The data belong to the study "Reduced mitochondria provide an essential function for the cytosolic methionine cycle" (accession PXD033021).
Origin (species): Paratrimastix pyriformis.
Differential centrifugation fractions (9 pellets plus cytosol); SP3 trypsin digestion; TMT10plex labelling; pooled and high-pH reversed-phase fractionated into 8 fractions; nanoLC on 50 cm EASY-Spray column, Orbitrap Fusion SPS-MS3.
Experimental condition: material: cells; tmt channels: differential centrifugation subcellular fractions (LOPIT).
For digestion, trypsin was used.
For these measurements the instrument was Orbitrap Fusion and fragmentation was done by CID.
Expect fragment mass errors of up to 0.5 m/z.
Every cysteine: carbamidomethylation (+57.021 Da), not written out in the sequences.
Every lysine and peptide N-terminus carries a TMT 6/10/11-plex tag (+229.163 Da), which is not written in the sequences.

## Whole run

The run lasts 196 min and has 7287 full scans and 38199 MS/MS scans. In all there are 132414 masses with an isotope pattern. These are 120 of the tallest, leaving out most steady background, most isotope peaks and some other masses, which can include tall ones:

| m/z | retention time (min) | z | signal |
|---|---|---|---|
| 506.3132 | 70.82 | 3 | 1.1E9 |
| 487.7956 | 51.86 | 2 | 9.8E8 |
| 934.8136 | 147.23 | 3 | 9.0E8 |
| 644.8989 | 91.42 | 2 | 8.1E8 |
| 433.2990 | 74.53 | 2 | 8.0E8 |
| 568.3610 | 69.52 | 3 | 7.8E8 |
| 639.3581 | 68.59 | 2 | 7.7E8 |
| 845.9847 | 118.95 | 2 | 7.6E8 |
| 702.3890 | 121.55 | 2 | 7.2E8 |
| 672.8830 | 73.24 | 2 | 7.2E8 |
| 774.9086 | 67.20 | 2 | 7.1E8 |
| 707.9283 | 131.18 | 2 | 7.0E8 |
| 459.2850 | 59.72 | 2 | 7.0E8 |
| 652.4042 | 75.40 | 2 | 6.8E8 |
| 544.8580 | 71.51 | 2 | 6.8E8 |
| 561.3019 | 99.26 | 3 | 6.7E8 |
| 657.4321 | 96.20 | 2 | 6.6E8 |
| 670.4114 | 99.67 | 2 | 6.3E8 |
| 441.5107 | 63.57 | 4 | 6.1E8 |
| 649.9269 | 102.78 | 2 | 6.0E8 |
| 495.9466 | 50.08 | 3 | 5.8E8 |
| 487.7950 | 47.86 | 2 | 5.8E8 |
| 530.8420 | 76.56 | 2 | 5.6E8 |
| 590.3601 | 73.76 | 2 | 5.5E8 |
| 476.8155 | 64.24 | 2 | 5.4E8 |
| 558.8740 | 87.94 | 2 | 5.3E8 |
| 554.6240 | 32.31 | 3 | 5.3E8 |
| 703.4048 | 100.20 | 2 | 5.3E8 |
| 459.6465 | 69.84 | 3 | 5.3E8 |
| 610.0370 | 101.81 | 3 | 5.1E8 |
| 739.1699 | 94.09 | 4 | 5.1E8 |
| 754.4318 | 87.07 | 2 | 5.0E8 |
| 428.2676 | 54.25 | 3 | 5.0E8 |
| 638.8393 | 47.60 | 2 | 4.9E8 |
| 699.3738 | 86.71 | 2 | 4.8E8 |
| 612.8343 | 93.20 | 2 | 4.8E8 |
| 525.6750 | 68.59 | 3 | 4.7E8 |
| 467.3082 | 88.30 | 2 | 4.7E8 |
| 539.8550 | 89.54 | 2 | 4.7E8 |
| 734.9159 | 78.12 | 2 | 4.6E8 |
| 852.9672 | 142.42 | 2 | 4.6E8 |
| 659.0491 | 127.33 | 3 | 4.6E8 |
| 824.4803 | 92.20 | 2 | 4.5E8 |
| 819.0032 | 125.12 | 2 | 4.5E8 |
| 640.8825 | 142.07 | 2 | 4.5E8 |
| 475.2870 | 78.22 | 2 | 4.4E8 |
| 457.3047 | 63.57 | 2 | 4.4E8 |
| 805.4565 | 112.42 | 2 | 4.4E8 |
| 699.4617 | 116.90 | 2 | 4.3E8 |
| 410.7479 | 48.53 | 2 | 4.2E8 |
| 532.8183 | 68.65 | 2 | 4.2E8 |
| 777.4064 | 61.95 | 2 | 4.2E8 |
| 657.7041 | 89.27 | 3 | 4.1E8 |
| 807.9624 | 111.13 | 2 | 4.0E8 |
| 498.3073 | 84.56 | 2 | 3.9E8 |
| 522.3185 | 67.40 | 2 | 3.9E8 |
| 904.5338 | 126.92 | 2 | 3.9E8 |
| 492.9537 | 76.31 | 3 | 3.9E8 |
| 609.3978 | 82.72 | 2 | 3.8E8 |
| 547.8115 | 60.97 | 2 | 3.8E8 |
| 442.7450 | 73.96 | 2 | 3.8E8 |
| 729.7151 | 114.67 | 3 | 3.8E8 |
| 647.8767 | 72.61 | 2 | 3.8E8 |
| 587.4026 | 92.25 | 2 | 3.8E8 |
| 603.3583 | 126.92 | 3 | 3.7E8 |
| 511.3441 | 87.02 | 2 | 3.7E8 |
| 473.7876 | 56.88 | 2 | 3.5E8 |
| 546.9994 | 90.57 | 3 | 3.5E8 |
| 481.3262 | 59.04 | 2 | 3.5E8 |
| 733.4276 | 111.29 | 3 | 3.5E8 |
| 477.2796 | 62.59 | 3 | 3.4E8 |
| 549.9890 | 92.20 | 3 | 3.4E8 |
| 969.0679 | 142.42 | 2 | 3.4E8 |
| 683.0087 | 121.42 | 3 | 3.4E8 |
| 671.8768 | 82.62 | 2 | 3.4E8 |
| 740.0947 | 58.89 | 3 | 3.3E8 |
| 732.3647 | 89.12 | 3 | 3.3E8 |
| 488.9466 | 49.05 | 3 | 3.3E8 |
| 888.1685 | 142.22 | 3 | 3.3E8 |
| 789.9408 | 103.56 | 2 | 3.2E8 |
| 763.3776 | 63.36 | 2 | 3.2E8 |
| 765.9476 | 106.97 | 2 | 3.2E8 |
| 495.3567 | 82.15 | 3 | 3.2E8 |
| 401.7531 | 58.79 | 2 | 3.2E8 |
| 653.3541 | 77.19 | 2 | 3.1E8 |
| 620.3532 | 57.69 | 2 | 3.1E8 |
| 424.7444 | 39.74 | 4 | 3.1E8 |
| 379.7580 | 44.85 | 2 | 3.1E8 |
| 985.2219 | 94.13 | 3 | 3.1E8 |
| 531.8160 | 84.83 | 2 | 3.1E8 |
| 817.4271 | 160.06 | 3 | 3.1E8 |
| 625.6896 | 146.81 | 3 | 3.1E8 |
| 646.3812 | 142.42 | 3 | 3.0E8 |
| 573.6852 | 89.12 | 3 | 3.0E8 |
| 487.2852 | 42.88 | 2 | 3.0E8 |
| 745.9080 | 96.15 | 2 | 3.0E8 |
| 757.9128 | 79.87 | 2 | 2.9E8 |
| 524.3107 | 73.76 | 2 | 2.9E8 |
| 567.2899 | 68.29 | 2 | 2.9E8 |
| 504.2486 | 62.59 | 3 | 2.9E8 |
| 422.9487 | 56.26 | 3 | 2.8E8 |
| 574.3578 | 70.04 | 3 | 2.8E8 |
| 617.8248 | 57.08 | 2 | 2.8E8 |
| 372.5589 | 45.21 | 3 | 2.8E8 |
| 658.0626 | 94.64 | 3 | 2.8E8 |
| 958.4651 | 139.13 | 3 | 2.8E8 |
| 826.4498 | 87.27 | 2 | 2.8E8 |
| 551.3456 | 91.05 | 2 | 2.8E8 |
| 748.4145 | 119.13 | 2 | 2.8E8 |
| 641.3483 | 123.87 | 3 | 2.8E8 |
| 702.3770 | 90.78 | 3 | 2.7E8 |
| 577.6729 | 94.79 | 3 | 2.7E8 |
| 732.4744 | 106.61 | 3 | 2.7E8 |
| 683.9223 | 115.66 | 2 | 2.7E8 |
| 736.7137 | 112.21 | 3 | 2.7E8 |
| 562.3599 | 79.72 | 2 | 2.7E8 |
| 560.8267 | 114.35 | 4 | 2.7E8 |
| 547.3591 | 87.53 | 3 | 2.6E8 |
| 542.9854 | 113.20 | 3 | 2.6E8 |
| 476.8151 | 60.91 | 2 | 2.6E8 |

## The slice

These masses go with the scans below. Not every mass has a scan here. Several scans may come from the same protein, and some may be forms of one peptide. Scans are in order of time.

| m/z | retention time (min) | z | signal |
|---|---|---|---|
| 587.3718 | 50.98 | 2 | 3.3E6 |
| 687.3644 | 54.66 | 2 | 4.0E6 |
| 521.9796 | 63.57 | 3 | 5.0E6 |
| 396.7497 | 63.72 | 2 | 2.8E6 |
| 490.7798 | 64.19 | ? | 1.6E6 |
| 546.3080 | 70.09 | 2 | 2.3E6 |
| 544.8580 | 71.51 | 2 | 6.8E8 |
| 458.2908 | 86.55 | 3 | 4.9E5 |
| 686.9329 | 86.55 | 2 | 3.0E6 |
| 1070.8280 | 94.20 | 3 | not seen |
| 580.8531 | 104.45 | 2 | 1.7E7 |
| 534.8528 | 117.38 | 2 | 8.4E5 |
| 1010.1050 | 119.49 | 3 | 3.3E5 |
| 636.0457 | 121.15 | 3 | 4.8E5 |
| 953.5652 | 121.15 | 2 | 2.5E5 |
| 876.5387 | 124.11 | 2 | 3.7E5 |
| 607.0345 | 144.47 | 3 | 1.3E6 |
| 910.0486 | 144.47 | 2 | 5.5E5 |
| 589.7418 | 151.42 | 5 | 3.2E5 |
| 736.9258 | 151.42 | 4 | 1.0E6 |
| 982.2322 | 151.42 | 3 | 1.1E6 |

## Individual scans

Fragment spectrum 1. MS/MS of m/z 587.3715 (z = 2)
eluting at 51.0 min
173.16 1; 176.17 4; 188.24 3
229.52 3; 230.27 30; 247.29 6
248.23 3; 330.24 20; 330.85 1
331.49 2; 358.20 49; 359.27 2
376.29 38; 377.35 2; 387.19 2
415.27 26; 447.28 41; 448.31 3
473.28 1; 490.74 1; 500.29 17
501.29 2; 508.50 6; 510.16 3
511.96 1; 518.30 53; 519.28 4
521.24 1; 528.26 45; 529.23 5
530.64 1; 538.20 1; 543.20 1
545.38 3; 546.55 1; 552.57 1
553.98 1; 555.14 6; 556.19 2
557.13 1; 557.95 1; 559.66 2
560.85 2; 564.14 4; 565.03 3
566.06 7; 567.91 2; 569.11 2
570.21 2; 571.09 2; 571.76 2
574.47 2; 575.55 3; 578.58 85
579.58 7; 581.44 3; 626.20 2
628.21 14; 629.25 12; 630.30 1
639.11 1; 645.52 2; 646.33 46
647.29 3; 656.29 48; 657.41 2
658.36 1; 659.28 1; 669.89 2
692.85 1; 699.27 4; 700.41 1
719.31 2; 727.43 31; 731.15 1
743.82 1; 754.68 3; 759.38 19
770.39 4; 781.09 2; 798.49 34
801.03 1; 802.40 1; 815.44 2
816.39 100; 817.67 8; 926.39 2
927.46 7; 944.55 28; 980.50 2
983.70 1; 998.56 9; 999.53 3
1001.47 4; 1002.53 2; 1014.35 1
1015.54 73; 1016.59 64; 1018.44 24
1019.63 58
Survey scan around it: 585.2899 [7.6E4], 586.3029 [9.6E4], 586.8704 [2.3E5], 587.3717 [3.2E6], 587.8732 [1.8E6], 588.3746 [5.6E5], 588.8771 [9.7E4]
Peptide: QGLQAAK [99%]
Protein: Phosphatidylethanolamine N-methyltransferase (PAPYR_4904, A0ABQ8UNN4)
Ions assigned: a1 330.24 | b1 358.20 | y1 376.29 | y1 iso1 377.35 | b2 415.27 | y2 447.28 | y2 iso1 448.31 | a3 or y3-H2O 500.29 | y3 518.30 | y3 iso1 519.28 | b3 528.26 | b3 iso1 529.23 | p-H2O²⁺ 578.58 | y4 646.33 | y4 iso1 647.29 | b4 656.29 | b4 iso1 657.41 | b5 727.43 | y5 759.38 | a6 770.39 | b6 798.49 | y6 816.39

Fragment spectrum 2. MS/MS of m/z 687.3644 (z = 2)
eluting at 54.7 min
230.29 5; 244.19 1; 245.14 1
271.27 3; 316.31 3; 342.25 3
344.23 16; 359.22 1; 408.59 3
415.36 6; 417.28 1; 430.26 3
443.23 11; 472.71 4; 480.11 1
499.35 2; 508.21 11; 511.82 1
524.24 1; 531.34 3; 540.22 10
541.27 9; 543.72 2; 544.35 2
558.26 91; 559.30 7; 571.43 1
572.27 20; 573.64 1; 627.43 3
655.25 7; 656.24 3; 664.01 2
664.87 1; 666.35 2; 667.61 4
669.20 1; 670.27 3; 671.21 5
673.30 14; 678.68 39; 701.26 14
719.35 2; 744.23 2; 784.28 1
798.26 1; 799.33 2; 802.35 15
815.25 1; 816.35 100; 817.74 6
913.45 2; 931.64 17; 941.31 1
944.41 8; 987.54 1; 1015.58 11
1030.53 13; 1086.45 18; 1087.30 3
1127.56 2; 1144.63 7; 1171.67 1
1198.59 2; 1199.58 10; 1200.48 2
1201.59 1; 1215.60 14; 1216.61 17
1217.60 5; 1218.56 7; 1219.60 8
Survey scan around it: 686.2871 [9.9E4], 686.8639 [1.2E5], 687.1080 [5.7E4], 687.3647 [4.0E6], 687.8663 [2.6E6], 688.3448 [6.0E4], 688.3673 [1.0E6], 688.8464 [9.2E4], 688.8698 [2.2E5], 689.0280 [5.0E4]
Peptide: NVEEDQAALR [99%]
Protein: Cilia- and flagella-associated protein 58 (PAPYR_8556, A0ABQ8UAD3)
Ions assigned: a1 316.31 | y3-NH3 342.25 | b1 344.23 | y3 359.22 | a2 415.36 | y4 430.26 | b2 443.23 | y5 558.26 | y5 iso1 559.30 | b3 572.27 | y6-H2O 655.25 | y6 673.30 | p-H2O²⁺ 678.68 | b4 701.26 | b5-NH3 799.33 | y7 802.35 | b5 816.35 | y8-H2O 913.45 | b6 944.41 | b7 1015.58 | y9 1030.53 | b8 1086.45 | b8 iso1 1087.30 | b9 1199.58 | b9 iso1 1200.48

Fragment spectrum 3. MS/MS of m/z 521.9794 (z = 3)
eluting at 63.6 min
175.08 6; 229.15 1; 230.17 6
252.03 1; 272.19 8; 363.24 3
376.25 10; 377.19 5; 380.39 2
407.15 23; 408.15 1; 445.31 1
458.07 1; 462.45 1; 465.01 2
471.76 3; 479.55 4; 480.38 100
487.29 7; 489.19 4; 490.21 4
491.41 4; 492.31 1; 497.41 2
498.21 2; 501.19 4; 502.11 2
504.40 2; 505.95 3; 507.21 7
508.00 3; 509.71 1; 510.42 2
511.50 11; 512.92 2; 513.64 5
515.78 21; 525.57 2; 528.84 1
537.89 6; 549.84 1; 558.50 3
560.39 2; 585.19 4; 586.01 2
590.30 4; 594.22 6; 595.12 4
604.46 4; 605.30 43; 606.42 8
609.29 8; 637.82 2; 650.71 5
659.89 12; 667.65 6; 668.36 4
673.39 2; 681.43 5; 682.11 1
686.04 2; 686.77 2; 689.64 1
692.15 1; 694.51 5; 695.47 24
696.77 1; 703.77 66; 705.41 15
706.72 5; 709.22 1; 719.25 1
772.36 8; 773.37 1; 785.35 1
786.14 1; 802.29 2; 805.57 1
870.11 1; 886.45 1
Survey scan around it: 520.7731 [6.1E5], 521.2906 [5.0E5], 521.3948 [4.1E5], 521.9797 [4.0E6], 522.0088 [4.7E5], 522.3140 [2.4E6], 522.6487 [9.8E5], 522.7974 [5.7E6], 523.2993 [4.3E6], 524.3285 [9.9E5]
Peptide: FIDSKPATAR [99%]
Protein: Phosphatidylethanolamine N-methyltransferase (PAPYR_4904, A0ABQ8UNN4)
Ions assigned: y1 175.08 | y7²⁺ 480.38 | y8²⁺ 537.89 | b3 605.30 | b3 iso1 606.42 | b8²⁺ 659.89 | b9²⁺ 695.47

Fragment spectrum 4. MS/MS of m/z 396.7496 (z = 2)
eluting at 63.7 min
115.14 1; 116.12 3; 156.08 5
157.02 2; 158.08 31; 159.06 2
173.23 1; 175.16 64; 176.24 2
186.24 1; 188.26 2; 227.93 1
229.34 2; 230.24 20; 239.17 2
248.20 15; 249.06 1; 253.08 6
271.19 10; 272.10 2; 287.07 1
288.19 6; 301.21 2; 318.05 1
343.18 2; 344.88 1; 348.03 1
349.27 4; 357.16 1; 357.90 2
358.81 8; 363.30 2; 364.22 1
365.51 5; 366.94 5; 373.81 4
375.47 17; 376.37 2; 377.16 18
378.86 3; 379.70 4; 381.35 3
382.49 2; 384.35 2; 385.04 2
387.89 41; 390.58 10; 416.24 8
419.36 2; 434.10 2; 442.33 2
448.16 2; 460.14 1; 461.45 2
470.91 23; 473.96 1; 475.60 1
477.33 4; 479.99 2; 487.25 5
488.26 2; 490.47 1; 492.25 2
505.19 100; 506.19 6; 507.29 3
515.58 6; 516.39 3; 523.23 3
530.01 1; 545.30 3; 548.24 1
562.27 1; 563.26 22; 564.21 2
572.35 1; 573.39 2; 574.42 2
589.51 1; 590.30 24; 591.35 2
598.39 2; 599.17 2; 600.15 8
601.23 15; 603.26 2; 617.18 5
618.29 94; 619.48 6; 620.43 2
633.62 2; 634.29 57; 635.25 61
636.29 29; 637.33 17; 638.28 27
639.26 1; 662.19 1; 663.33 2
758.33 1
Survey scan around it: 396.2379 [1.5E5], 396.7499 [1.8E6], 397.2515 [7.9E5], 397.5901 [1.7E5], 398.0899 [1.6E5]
Peptide: no reliable match

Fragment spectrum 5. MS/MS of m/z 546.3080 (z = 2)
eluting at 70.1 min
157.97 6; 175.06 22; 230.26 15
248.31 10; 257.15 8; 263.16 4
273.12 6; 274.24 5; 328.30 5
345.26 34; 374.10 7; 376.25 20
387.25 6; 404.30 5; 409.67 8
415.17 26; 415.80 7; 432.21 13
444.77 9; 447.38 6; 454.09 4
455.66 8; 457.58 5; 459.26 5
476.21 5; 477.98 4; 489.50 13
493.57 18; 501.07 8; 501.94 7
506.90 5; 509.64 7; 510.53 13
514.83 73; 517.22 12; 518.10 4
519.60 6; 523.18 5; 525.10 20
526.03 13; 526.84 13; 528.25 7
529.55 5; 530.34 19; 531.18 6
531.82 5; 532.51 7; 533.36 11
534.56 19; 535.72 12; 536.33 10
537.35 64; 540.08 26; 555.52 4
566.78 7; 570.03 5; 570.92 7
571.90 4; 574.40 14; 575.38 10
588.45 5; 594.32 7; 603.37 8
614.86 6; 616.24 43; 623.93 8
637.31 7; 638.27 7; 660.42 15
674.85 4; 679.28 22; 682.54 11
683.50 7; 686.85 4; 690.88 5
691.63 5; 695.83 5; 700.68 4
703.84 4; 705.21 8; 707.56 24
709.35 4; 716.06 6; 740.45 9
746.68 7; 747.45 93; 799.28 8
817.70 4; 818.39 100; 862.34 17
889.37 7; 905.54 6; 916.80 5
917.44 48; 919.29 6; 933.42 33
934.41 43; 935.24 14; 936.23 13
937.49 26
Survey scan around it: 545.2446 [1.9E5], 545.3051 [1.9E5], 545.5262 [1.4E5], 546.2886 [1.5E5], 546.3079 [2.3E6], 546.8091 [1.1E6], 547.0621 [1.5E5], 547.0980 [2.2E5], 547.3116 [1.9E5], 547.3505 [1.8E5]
Peptide: DSLAMAVR [98%]
Protein: Cilia- and flagella-associated protein 58 (PAPYR_8556, A0ABQ8UAD3)
Ions assigned: y1 175.06 | y2-NH3 257.15 | y3 or b1 345.26 | a2 404.30 | b2 432.21 | y4-NH3 459.26 | y4 476.21 | y5-NH3 530.34 | y5-NH3 iso1 531.18 | p-H2O²⁺ 537.35 | b4 616.24 | y6 660.42 | y7 747.45 | b6 818.39 | b7 917.44

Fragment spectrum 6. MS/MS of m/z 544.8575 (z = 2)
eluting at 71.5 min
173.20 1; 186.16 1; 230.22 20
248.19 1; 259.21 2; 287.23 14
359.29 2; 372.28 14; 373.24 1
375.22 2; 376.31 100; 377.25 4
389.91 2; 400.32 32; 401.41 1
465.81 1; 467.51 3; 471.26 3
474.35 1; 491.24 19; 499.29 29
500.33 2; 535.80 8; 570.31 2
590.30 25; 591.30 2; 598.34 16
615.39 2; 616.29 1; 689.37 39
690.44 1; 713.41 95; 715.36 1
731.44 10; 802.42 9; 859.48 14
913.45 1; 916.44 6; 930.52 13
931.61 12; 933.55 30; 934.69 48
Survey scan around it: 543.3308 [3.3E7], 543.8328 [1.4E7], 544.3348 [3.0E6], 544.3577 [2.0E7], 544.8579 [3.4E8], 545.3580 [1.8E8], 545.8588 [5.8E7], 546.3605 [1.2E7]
Peptide: unassigned

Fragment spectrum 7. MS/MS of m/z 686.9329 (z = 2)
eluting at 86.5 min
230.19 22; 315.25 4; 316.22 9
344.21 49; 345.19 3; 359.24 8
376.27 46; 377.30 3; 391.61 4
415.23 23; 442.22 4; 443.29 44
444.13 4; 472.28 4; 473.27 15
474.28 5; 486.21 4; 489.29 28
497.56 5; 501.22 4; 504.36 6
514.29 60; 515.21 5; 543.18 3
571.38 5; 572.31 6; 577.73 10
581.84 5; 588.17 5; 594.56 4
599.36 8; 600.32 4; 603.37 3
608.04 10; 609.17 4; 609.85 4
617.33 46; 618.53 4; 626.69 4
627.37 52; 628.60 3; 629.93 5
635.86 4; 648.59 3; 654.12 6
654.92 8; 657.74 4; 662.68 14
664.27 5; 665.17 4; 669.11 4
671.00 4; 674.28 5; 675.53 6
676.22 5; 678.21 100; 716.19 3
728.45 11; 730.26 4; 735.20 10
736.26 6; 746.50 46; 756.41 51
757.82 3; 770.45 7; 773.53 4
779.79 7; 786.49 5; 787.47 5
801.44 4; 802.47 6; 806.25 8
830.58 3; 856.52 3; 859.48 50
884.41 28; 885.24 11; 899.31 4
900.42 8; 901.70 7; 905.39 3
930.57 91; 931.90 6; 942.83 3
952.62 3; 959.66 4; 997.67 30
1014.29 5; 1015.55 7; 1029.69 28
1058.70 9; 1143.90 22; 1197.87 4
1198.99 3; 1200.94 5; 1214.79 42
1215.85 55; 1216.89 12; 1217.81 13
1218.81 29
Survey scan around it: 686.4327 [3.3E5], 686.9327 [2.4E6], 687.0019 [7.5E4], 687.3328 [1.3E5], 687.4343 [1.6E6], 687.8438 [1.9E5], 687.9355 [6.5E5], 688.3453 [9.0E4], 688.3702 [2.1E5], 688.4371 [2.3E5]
Peptide: NVALEQLK [99%]
Protein: Cilia- and flagella-associated protein 58 (PAPYR_8556, A0ABQ8UAD3)
Ions assigned: a1 316.22 | b1 344.21 | y1-NH3 359.24 | y1 376.27 | y1 iso1 377.30 | a2 415.23 | b2 443.29 | b2 iso1 444.13 | y2-NH3 472.28 | a3 486.21 | y2 489.29 | b3 514.29 | b3 iso1 515.21 | y3 617.33 | b4 627.37 | p-H2O²⁺ 678.21 | y4-H2O or a5 728.45 | y4 746.50 | b5 756.41 | a6 856.52 | y5 859.48 | b6 884.41 | b6 iso1 885.24 | y6 930.57 | b7 997.67 | y7 1029.69

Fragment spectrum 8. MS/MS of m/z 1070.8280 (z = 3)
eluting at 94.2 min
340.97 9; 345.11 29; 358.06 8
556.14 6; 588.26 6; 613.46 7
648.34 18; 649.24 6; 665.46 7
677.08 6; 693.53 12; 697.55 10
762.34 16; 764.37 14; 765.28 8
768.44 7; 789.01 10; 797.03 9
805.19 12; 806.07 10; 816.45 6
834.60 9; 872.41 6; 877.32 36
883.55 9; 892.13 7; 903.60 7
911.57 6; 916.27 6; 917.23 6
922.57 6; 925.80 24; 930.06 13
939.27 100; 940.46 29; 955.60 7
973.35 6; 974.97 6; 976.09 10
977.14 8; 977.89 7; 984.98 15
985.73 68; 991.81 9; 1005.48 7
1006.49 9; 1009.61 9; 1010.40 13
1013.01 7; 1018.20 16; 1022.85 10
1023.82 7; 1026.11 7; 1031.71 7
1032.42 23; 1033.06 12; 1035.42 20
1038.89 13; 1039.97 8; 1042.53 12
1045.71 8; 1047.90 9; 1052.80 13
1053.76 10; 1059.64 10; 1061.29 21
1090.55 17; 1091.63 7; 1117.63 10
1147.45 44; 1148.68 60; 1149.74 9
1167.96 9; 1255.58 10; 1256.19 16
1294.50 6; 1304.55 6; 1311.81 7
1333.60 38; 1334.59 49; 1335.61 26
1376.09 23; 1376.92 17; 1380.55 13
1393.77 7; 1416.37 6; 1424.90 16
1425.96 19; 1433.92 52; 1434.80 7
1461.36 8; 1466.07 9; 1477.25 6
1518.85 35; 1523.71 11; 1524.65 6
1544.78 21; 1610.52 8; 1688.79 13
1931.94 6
Peptide: DPNHAIQCNN[Deamidated]ESGPIWGGGCDLQVADR [35%] / DPNHAIQ[Deamidated]CNNESGPIWGGGCDLQVADR [35%] / DPNHAIQCN[Deamidated]NESGPIWGGGCDLQVADR [20%]
Same sequence; the site is what is uncertain.
Protein: K+ channel tetramerization subfamily protein (PAPYR_6096, A0ABQ8ULB0)
Ions assigned under the best match: b1 345.11 | b3 556.14 | y5 588.26 | b11²⁺ 762.34 | b5 764.37 | b5 iso1 765.28 | y7 816.45 | b13²⁺ 834.60 | b6 877.32 | b15²⁺ 939.27 | b7 1005.48 | b16²⁺ 1032.42 | b17²⁺ 1061.29 | y10 1090.55 | y10 iso1 1091.63 | y11 1147.45 | y21²⁺ 1167.96 | b21²⁺ 1255.58 | y12 1333.60 | b23²⁺ or y25-H2O²⁺ 1376.09 | b24²⁺ 1425.96 | y26²⁺ 1433.92 | b25²⁺ 1461.36 | b26²⁺ 1518.85 | b11 1523.71 | b11 iso1 1524.65 | b12 1610.52 | y18 1931.94

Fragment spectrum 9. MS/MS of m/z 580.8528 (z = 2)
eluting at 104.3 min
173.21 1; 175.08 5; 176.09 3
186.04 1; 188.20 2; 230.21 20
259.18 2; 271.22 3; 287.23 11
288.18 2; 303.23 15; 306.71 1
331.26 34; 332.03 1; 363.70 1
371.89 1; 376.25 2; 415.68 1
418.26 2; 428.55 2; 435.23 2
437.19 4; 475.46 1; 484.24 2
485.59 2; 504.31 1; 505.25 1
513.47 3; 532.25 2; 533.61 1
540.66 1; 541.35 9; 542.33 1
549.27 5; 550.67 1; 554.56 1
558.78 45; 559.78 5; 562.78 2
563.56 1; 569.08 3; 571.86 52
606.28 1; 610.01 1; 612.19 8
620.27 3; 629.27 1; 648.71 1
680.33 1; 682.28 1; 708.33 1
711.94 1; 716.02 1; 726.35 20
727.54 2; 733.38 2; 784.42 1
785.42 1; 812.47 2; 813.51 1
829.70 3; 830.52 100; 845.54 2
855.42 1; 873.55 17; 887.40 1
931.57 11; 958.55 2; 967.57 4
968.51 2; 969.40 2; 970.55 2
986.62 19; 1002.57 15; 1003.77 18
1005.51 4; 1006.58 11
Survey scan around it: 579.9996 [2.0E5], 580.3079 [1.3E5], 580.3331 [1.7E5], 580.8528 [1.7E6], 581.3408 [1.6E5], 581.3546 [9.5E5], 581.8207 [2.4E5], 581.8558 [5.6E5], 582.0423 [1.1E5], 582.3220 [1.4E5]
Peptide: TPLANFLR [99%]
Protein: Phosphatidylethanolamine N-methyltransferase (PAPYR_4904, A0ABQ8UNN4)
Ions assigned: y1 175.08 | y2-NH3 271.22 | a1 303.23 | b1 331.26 | y3-NH3 418.26 | a3 513.47 | b3 541.35 | b3 iso1 542.33 | y4 549.27 | p-H2O²⁺ 571.86 | b4 612.19 | y5 620.27 | b5 726.35 | b5 iso1 727.54 | y6 733.38 | y7 830.52 | b6 873.55 | a7 958.55 | b7 986.62

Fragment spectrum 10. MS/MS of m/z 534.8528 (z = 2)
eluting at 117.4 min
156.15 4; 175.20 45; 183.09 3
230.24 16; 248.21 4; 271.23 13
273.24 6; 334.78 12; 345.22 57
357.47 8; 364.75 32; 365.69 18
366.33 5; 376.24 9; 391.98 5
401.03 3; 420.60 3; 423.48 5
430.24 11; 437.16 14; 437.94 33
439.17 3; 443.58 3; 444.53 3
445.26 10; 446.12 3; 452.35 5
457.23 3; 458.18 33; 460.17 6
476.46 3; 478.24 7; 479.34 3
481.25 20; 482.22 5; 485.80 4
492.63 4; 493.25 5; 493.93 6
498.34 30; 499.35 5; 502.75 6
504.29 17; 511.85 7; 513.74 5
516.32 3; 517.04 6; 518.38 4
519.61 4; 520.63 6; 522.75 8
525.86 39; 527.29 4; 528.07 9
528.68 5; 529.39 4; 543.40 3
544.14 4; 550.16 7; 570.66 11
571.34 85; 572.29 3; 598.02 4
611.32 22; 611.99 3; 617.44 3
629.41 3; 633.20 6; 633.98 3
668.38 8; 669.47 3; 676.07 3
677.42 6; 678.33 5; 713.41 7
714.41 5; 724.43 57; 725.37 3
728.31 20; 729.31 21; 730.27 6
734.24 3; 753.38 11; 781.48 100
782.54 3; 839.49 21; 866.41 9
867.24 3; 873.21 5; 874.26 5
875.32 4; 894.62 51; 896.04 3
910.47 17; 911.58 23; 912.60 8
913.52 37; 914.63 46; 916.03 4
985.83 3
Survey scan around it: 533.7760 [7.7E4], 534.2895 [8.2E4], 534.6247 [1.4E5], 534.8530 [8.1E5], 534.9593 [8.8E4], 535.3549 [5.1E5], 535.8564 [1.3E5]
Peptide: DILPLLR [50%] / DLIPLIR [50%]
These differ only by I and L, which have the same mass.
Protein: 4Fe-4S dicluster domain-containing protein (PAPYR_4505, A0ABQ8UKW8)
Ions assigned under the best match: y1 175.20 | y2-NH3 271.23 | b1 345.22 | a2 430.24 | b2 458.18 | y4-NH3 481.25 | y4-NH3 iso1 482.22 | y4 498.34 | y4 iso1 499.35 | p-H2O²⁺ 525.86 | a3 543.40 | b3 571.34 | b3 iso1 572.29 | y5 611.32 | b4 668.38 | b4 iso1 669.47 | y6 724.43 | y6 iso1 725.37 | b5 781.48 | b5 iso1 782.54 | b6 894.62

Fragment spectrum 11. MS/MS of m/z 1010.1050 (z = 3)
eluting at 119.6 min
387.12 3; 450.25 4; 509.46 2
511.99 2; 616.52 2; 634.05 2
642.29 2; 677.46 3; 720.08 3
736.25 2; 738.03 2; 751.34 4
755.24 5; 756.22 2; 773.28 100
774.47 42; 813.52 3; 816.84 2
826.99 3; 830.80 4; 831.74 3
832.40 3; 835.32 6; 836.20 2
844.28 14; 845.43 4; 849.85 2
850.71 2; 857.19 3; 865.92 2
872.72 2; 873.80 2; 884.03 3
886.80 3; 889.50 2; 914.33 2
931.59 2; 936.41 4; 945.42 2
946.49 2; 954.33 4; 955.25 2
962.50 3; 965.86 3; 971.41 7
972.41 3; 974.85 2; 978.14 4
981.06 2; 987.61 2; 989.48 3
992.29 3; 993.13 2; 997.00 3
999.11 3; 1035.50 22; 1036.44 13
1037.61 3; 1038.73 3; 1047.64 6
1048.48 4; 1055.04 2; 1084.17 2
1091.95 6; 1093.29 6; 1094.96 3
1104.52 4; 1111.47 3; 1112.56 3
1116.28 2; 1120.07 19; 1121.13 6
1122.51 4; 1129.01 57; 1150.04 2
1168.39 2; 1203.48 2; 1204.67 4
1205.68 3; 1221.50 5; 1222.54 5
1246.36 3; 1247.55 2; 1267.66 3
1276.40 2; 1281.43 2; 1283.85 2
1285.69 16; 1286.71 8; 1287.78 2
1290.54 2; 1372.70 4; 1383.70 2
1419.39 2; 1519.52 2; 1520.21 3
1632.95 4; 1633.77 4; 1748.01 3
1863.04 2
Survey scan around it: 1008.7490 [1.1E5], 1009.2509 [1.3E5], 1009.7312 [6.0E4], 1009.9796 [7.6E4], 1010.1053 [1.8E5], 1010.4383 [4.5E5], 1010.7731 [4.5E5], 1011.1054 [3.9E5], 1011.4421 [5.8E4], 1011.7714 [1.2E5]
Peptide: CNTDDTVSYSFLDNCYAPPEGMSR [99%]
Protein: K+ channel tetramerization subfamily protein (PAPYR_6096, A0ABQ8ULB0)
Ions assigned: y4 450.25 | y7 773.28 | y7 iso1 774.47 | b5 835.32 | b5 iso1 836.20 | y8 844.28 | y8 iso1 845.43 | b14²⁺ 931.59 | b6 936.41 | b7 1035.50 | b7 iso1 1036.44 | b8-H2O 1104.52 | b8 1122.51 | b9-H2O 1267.66 | b9 1285.69 | b9 iso1 1286.71 | b10 1372.70 | b12 1632.95 | b12 iso1 1633.77 | b13 1748.01

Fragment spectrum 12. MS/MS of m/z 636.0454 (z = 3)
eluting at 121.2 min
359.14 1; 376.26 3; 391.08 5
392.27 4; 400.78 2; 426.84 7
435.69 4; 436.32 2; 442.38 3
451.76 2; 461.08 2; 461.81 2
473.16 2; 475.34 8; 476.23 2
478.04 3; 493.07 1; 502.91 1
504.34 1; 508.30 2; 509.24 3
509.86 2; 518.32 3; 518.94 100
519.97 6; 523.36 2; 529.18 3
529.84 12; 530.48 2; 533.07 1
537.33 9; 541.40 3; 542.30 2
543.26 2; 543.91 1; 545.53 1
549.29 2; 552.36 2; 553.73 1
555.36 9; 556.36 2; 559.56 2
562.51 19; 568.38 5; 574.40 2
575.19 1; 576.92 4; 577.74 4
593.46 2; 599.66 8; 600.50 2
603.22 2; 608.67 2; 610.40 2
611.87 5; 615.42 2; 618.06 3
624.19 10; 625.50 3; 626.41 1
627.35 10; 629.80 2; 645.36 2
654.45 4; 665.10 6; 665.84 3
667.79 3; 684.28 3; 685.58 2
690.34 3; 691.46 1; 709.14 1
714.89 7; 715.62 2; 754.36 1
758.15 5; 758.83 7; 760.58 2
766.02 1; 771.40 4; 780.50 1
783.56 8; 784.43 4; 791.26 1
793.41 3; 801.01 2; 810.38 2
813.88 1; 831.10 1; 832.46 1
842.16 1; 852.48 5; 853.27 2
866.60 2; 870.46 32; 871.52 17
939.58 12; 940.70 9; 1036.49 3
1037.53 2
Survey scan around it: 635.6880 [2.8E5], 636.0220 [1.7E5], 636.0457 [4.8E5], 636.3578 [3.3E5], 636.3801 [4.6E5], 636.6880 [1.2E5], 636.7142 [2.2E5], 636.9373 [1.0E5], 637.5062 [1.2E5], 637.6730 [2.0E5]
Peptide: LVVLESPPASEPVLAR [99%]
Protein: Uncharacterized protein (PAPYR_507, A0ABQ8UTT2)
Ions assigned: b2 442.38 | y10²⁺ 518.94 | y5-H2O 537.33 | b3 541.40 | y5 555.36 | y5 iso1 556.36 | y11²⁺ 562.51 | b4 654.45 | y6 684.28 | y7 771.40 | b5 783.56 | b5 iso1 784.43 | b6 870.46 | b6 iso1 871.52 | y9 939.58 | y9 iso1 940.70

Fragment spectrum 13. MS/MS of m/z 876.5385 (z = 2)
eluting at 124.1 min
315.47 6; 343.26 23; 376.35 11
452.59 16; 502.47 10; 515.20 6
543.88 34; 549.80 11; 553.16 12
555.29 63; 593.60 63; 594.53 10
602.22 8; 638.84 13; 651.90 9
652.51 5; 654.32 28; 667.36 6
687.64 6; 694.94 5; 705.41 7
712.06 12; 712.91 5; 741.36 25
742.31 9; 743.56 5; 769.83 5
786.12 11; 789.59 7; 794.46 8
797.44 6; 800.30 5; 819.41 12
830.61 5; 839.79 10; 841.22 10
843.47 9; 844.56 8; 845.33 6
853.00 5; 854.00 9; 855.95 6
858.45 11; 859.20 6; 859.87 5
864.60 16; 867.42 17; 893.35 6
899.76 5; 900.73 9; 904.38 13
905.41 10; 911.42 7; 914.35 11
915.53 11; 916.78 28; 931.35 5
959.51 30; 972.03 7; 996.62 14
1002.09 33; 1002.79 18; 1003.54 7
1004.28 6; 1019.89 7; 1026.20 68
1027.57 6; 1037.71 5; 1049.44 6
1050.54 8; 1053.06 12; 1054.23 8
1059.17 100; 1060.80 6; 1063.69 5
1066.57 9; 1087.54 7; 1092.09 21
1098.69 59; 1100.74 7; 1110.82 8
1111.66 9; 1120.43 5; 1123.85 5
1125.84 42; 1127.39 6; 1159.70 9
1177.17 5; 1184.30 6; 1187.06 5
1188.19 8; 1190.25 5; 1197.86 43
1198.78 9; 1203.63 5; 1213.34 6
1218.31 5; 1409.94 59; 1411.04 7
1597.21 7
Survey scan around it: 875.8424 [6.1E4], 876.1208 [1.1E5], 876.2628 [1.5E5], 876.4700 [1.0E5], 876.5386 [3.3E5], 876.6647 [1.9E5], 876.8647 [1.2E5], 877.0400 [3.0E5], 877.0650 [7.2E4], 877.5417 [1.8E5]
Peptide: LPDVPTGGPLSLK [99%]
Protein: Uncharacterized protein (PAPYR_507, A0ABQ8UTT2)
Ions assigned: a1 315.47 | b1 343.26 | y1 376.35 | y9²⁺ 549.80 | b3 555.29 | b4 654.32 | y12²⁺ 705.41 | y6 843.47 | p-H2O²⁺ 867.42 | y7 900.73 | b9 1063.69 | y9 1098.69 | y10 1197.86 | y10 iso1 1198.78 | y12 1409.94 | y12 iso1 1411.04

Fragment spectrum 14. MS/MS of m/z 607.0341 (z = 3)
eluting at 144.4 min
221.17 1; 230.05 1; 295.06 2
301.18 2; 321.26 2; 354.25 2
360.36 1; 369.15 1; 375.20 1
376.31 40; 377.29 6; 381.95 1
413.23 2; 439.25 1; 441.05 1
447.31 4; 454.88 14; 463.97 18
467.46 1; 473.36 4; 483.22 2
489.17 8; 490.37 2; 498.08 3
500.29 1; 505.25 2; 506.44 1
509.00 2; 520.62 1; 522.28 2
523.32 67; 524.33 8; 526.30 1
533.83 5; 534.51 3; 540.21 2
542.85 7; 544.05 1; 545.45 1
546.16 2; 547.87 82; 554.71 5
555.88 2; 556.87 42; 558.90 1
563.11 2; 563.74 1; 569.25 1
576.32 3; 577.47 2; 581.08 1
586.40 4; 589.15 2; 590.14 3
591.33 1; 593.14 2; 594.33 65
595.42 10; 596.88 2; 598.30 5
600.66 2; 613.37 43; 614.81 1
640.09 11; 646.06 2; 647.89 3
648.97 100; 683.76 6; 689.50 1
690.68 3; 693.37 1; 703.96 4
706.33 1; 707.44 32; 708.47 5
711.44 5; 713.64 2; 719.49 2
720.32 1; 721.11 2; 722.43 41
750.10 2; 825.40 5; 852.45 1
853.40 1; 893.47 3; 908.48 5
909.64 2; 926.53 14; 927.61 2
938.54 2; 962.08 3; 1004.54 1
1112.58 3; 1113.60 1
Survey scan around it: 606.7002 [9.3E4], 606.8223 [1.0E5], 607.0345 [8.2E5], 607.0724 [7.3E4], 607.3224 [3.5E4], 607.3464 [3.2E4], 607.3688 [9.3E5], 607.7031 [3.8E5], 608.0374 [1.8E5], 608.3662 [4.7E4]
Peptide: APTVLNTWLAFK [99%]
Protein: Phosphatidylethanolamine N-methyltransferase (PAPYR_4904, A0ABQ8UNN4)
Ions assigned: b1 301.18 | y4²⁺ 354.25 | y1 376.31 | y1 iso1 377.29 | y5²⁺ 447.31 | b7-H2O²⁺ 454.88 | b7²⁺ 463.97 | y2 523.32 | y2 iso1 524.33 | b8-H2O²⁺ 547.87 | y7²⁺ 554.71 | b8²⁺ 556.87 | y3-H2O 576.32 | y3-H2O iso1 577.47 | y3 594.33 | y3 iso1 595.42 | b4 598.30 | b9²⁺ 613.37 | b10-H2O²⁺ 640.09 | b10²⁺ 648.97 | y4 707.44 | y4 iso1 708.47 | b11²⁺ 722.43 | b6 825.40 | y5 893.47 | b7-H2O 908.48 | b7-H2O iso1 909.64 | b7 926.53 | b7 iso1 927.61 | b8 1112.58 | b8 iso1 1113.60

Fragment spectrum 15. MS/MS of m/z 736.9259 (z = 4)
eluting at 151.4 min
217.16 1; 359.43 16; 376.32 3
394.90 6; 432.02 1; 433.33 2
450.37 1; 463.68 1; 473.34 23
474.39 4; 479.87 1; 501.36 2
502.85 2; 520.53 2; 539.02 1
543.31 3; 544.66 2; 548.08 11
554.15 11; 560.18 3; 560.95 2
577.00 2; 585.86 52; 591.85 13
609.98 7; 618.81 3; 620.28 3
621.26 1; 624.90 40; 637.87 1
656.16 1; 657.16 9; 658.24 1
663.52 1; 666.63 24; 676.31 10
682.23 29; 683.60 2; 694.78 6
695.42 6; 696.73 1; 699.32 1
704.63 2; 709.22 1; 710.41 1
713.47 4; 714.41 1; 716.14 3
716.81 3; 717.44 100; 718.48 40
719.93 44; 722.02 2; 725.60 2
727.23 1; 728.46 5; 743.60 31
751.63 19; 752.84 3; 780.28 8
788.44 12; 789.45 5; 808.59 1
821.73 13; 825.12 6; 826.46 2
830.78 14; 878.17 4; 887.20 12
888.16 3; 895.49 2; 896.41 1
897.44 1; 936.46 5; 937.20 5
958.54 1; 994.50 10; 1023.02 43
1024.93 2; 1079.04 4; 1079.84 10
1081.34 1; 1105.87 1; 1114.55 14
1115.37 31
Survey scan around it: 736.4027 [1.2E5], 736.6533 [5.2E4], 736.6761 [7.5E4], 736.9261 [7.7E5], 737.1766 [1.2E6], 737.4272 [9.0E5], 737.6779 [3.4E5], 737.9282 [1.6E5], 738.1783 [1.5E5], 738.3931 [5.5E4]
Peptide: KCDAADVIGLGTLVDGLAPFPK [99%]
Protein: 4Fe-4S dicluster domain-containing protein (PAPYR_4505, A0ABQ8UKW8)
Ions assigned: y1 376.32 | y5²⁺ 394.90 | y2 473.34 | y2 iso1 474.39 | b5²⁺ 502.85 | b7²⁺ 609.98 | y3 620.28 | y3 iso1 621.26 | b8²⁺ 666.63 | y12-H2O²⁺ 713.47 | y4 717.44 | y4 iso1 718.48 | b10²⁺ 751.63 | b11²⁺ 780.28 | y5 788.44 | y5 iso1 789.45 | b12-H2O²⁺ 821.73 | b12²⁺ 830.78 | b13-H2O²⁺ 878.17 | b13²⁺ 887.20 | b14²⁺ 936.46 | b15²⁺ 994.50 | b16²⁺ 1023.02 | b17²⁺ 1079.04 | b18²⁺ 1114.55

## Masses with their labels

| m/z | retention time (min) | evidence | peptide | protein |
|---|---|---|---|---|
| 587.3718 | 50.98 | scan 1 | QGLQAAK | Phosphatidylethanolamine N-methyltransferase (A0ABQ8UNN4) |
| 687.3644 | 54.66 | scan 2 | NVEEDQAALR | Cilia- and flagella-associated protein 58 (A0ABQ8UAD3) |
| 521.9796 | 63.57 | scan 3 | FIDSKPATAR | Phosphatidylethanolamine N-methyltransferase (A0ABQ8UNN4) |
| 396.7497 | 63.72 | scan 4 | not assigned | - |
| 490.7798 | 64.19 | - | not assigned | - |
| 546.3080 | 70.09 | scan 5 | DSLAMAVR | Cilia- and flagella-associated protein 58 (A0ABQ8UAD3) |
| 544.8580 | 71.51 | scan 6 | not assigned | - |
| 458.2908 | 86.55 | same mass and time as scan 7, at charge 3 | NVALEQLK | Cilia- and flagella-associated protein 58 (A0ABQ8UAD3) |
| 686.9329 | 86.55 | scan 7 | NVALEQLK | Cilia- and flagella-associated protein 58 (A0ABQ8UAD3) |
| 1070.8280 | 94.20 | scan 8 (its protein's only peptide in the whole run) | DPNHAIQCNN[Deamidated]ESGPIWGGGCDLQVADR (site uncertain) | K+ channel tetramerization subfamily protein (A0ABQ8ULB0) (rests on one peptide) |
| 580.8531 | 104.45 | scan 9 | TPLANFLR | Phosphatidylethanolamine N-methyltransferase (A0ABQ8UNN4) |
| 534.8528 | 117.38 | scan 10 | DILPLLR (I or L uncertain) | 4Fe-4S dicluster domain-containing protein (A0ABQ8UKW8) |
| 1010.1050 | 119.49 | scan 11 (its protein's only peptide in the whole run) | CNTDDTVSYSFLDNCYAPPEGMSR | K+ channel tetramerization subfamily protein (A0ABQ8ULB0) (rests on one peptide) |
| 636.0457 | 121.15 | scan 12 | LVVLESPPASEPVLAR | Uncharacterized protein (A0ABQ8UTT2) |
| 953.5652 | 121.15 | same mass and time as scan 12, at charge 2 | LVVLESPPASEPVLAR | Uncharacterized protein (A0ABQ8UTT2) |
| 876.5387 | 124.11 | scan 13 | LPDVPTGGPLSLK | Uncharacterized protein (A0ABQ8UTT2) |
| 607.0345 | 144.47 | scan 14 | APTVLNTWLAFK | Phosphatidylethanolamine N-methyltransferase (A0ABQ8UNN4) |
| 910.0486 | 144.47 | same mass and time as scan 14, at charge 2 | APTVLNTWLAFK | Phosphatidylethanolamine N-methyltransferase (A0ABQ8UNN4) |
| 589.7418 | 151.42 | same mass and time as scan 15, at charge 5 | KCDAADVIGLGTLVDGLAPFPK | 4Fe-4S dicluster domain-containing protein (A0ABQ8UKW8) |
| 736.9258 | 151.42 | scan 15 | KCDAADVIGLGTLVDGLAPFPK | 4Fe-4S dicluster domain-containing protein (A0ABQ8UKW8) |
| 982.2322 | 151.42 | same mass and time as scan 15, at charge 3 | KCDAADVIGLGTLVDGLAPFPK | 4Fe-4S dicluster domain-containing protein (A0ABQ8UKW8) |

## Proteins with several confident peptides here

- Scans 1, 3, 9 and 14: 4 peptides of Phosphatidylethanolamine N-methyltransferase (PAPYR_4904, A0ABQ8UNN4). These scans cover residues 108-115, 131-142, 292-301 and 754-760 of its 792 residues.
- Scans 2, 5 and 7: 3 peptides of Cilia- and flagella-associated protein 58 (PAPYR_8556, A0ABQ8UAD3). These scans cover residues 288-297, 336-343 and 462-469 of its 910 residues.
- Scans 8 and 11: 2 peptides of K+ channel tetramerization subfamily protein (PAPYR_6096, A0ABQ8ULB0). These scans cover residues 234-284 of its 306 residues.
- Scans 10 and 15: 2 peptides of 4Fe-4S dicluster domain-containing protein (PAPYR_4505, A0ABQ8UKW8). These scans cover residues 49-55 and 72-93 of its 342 residues.
- Scans 12 and 13: 2 peptides of Uncharacterized protein (PAPYR_507, A0ABQ8UTT2). These scans cover residues 100-115 and 366-378 of its 736 residues.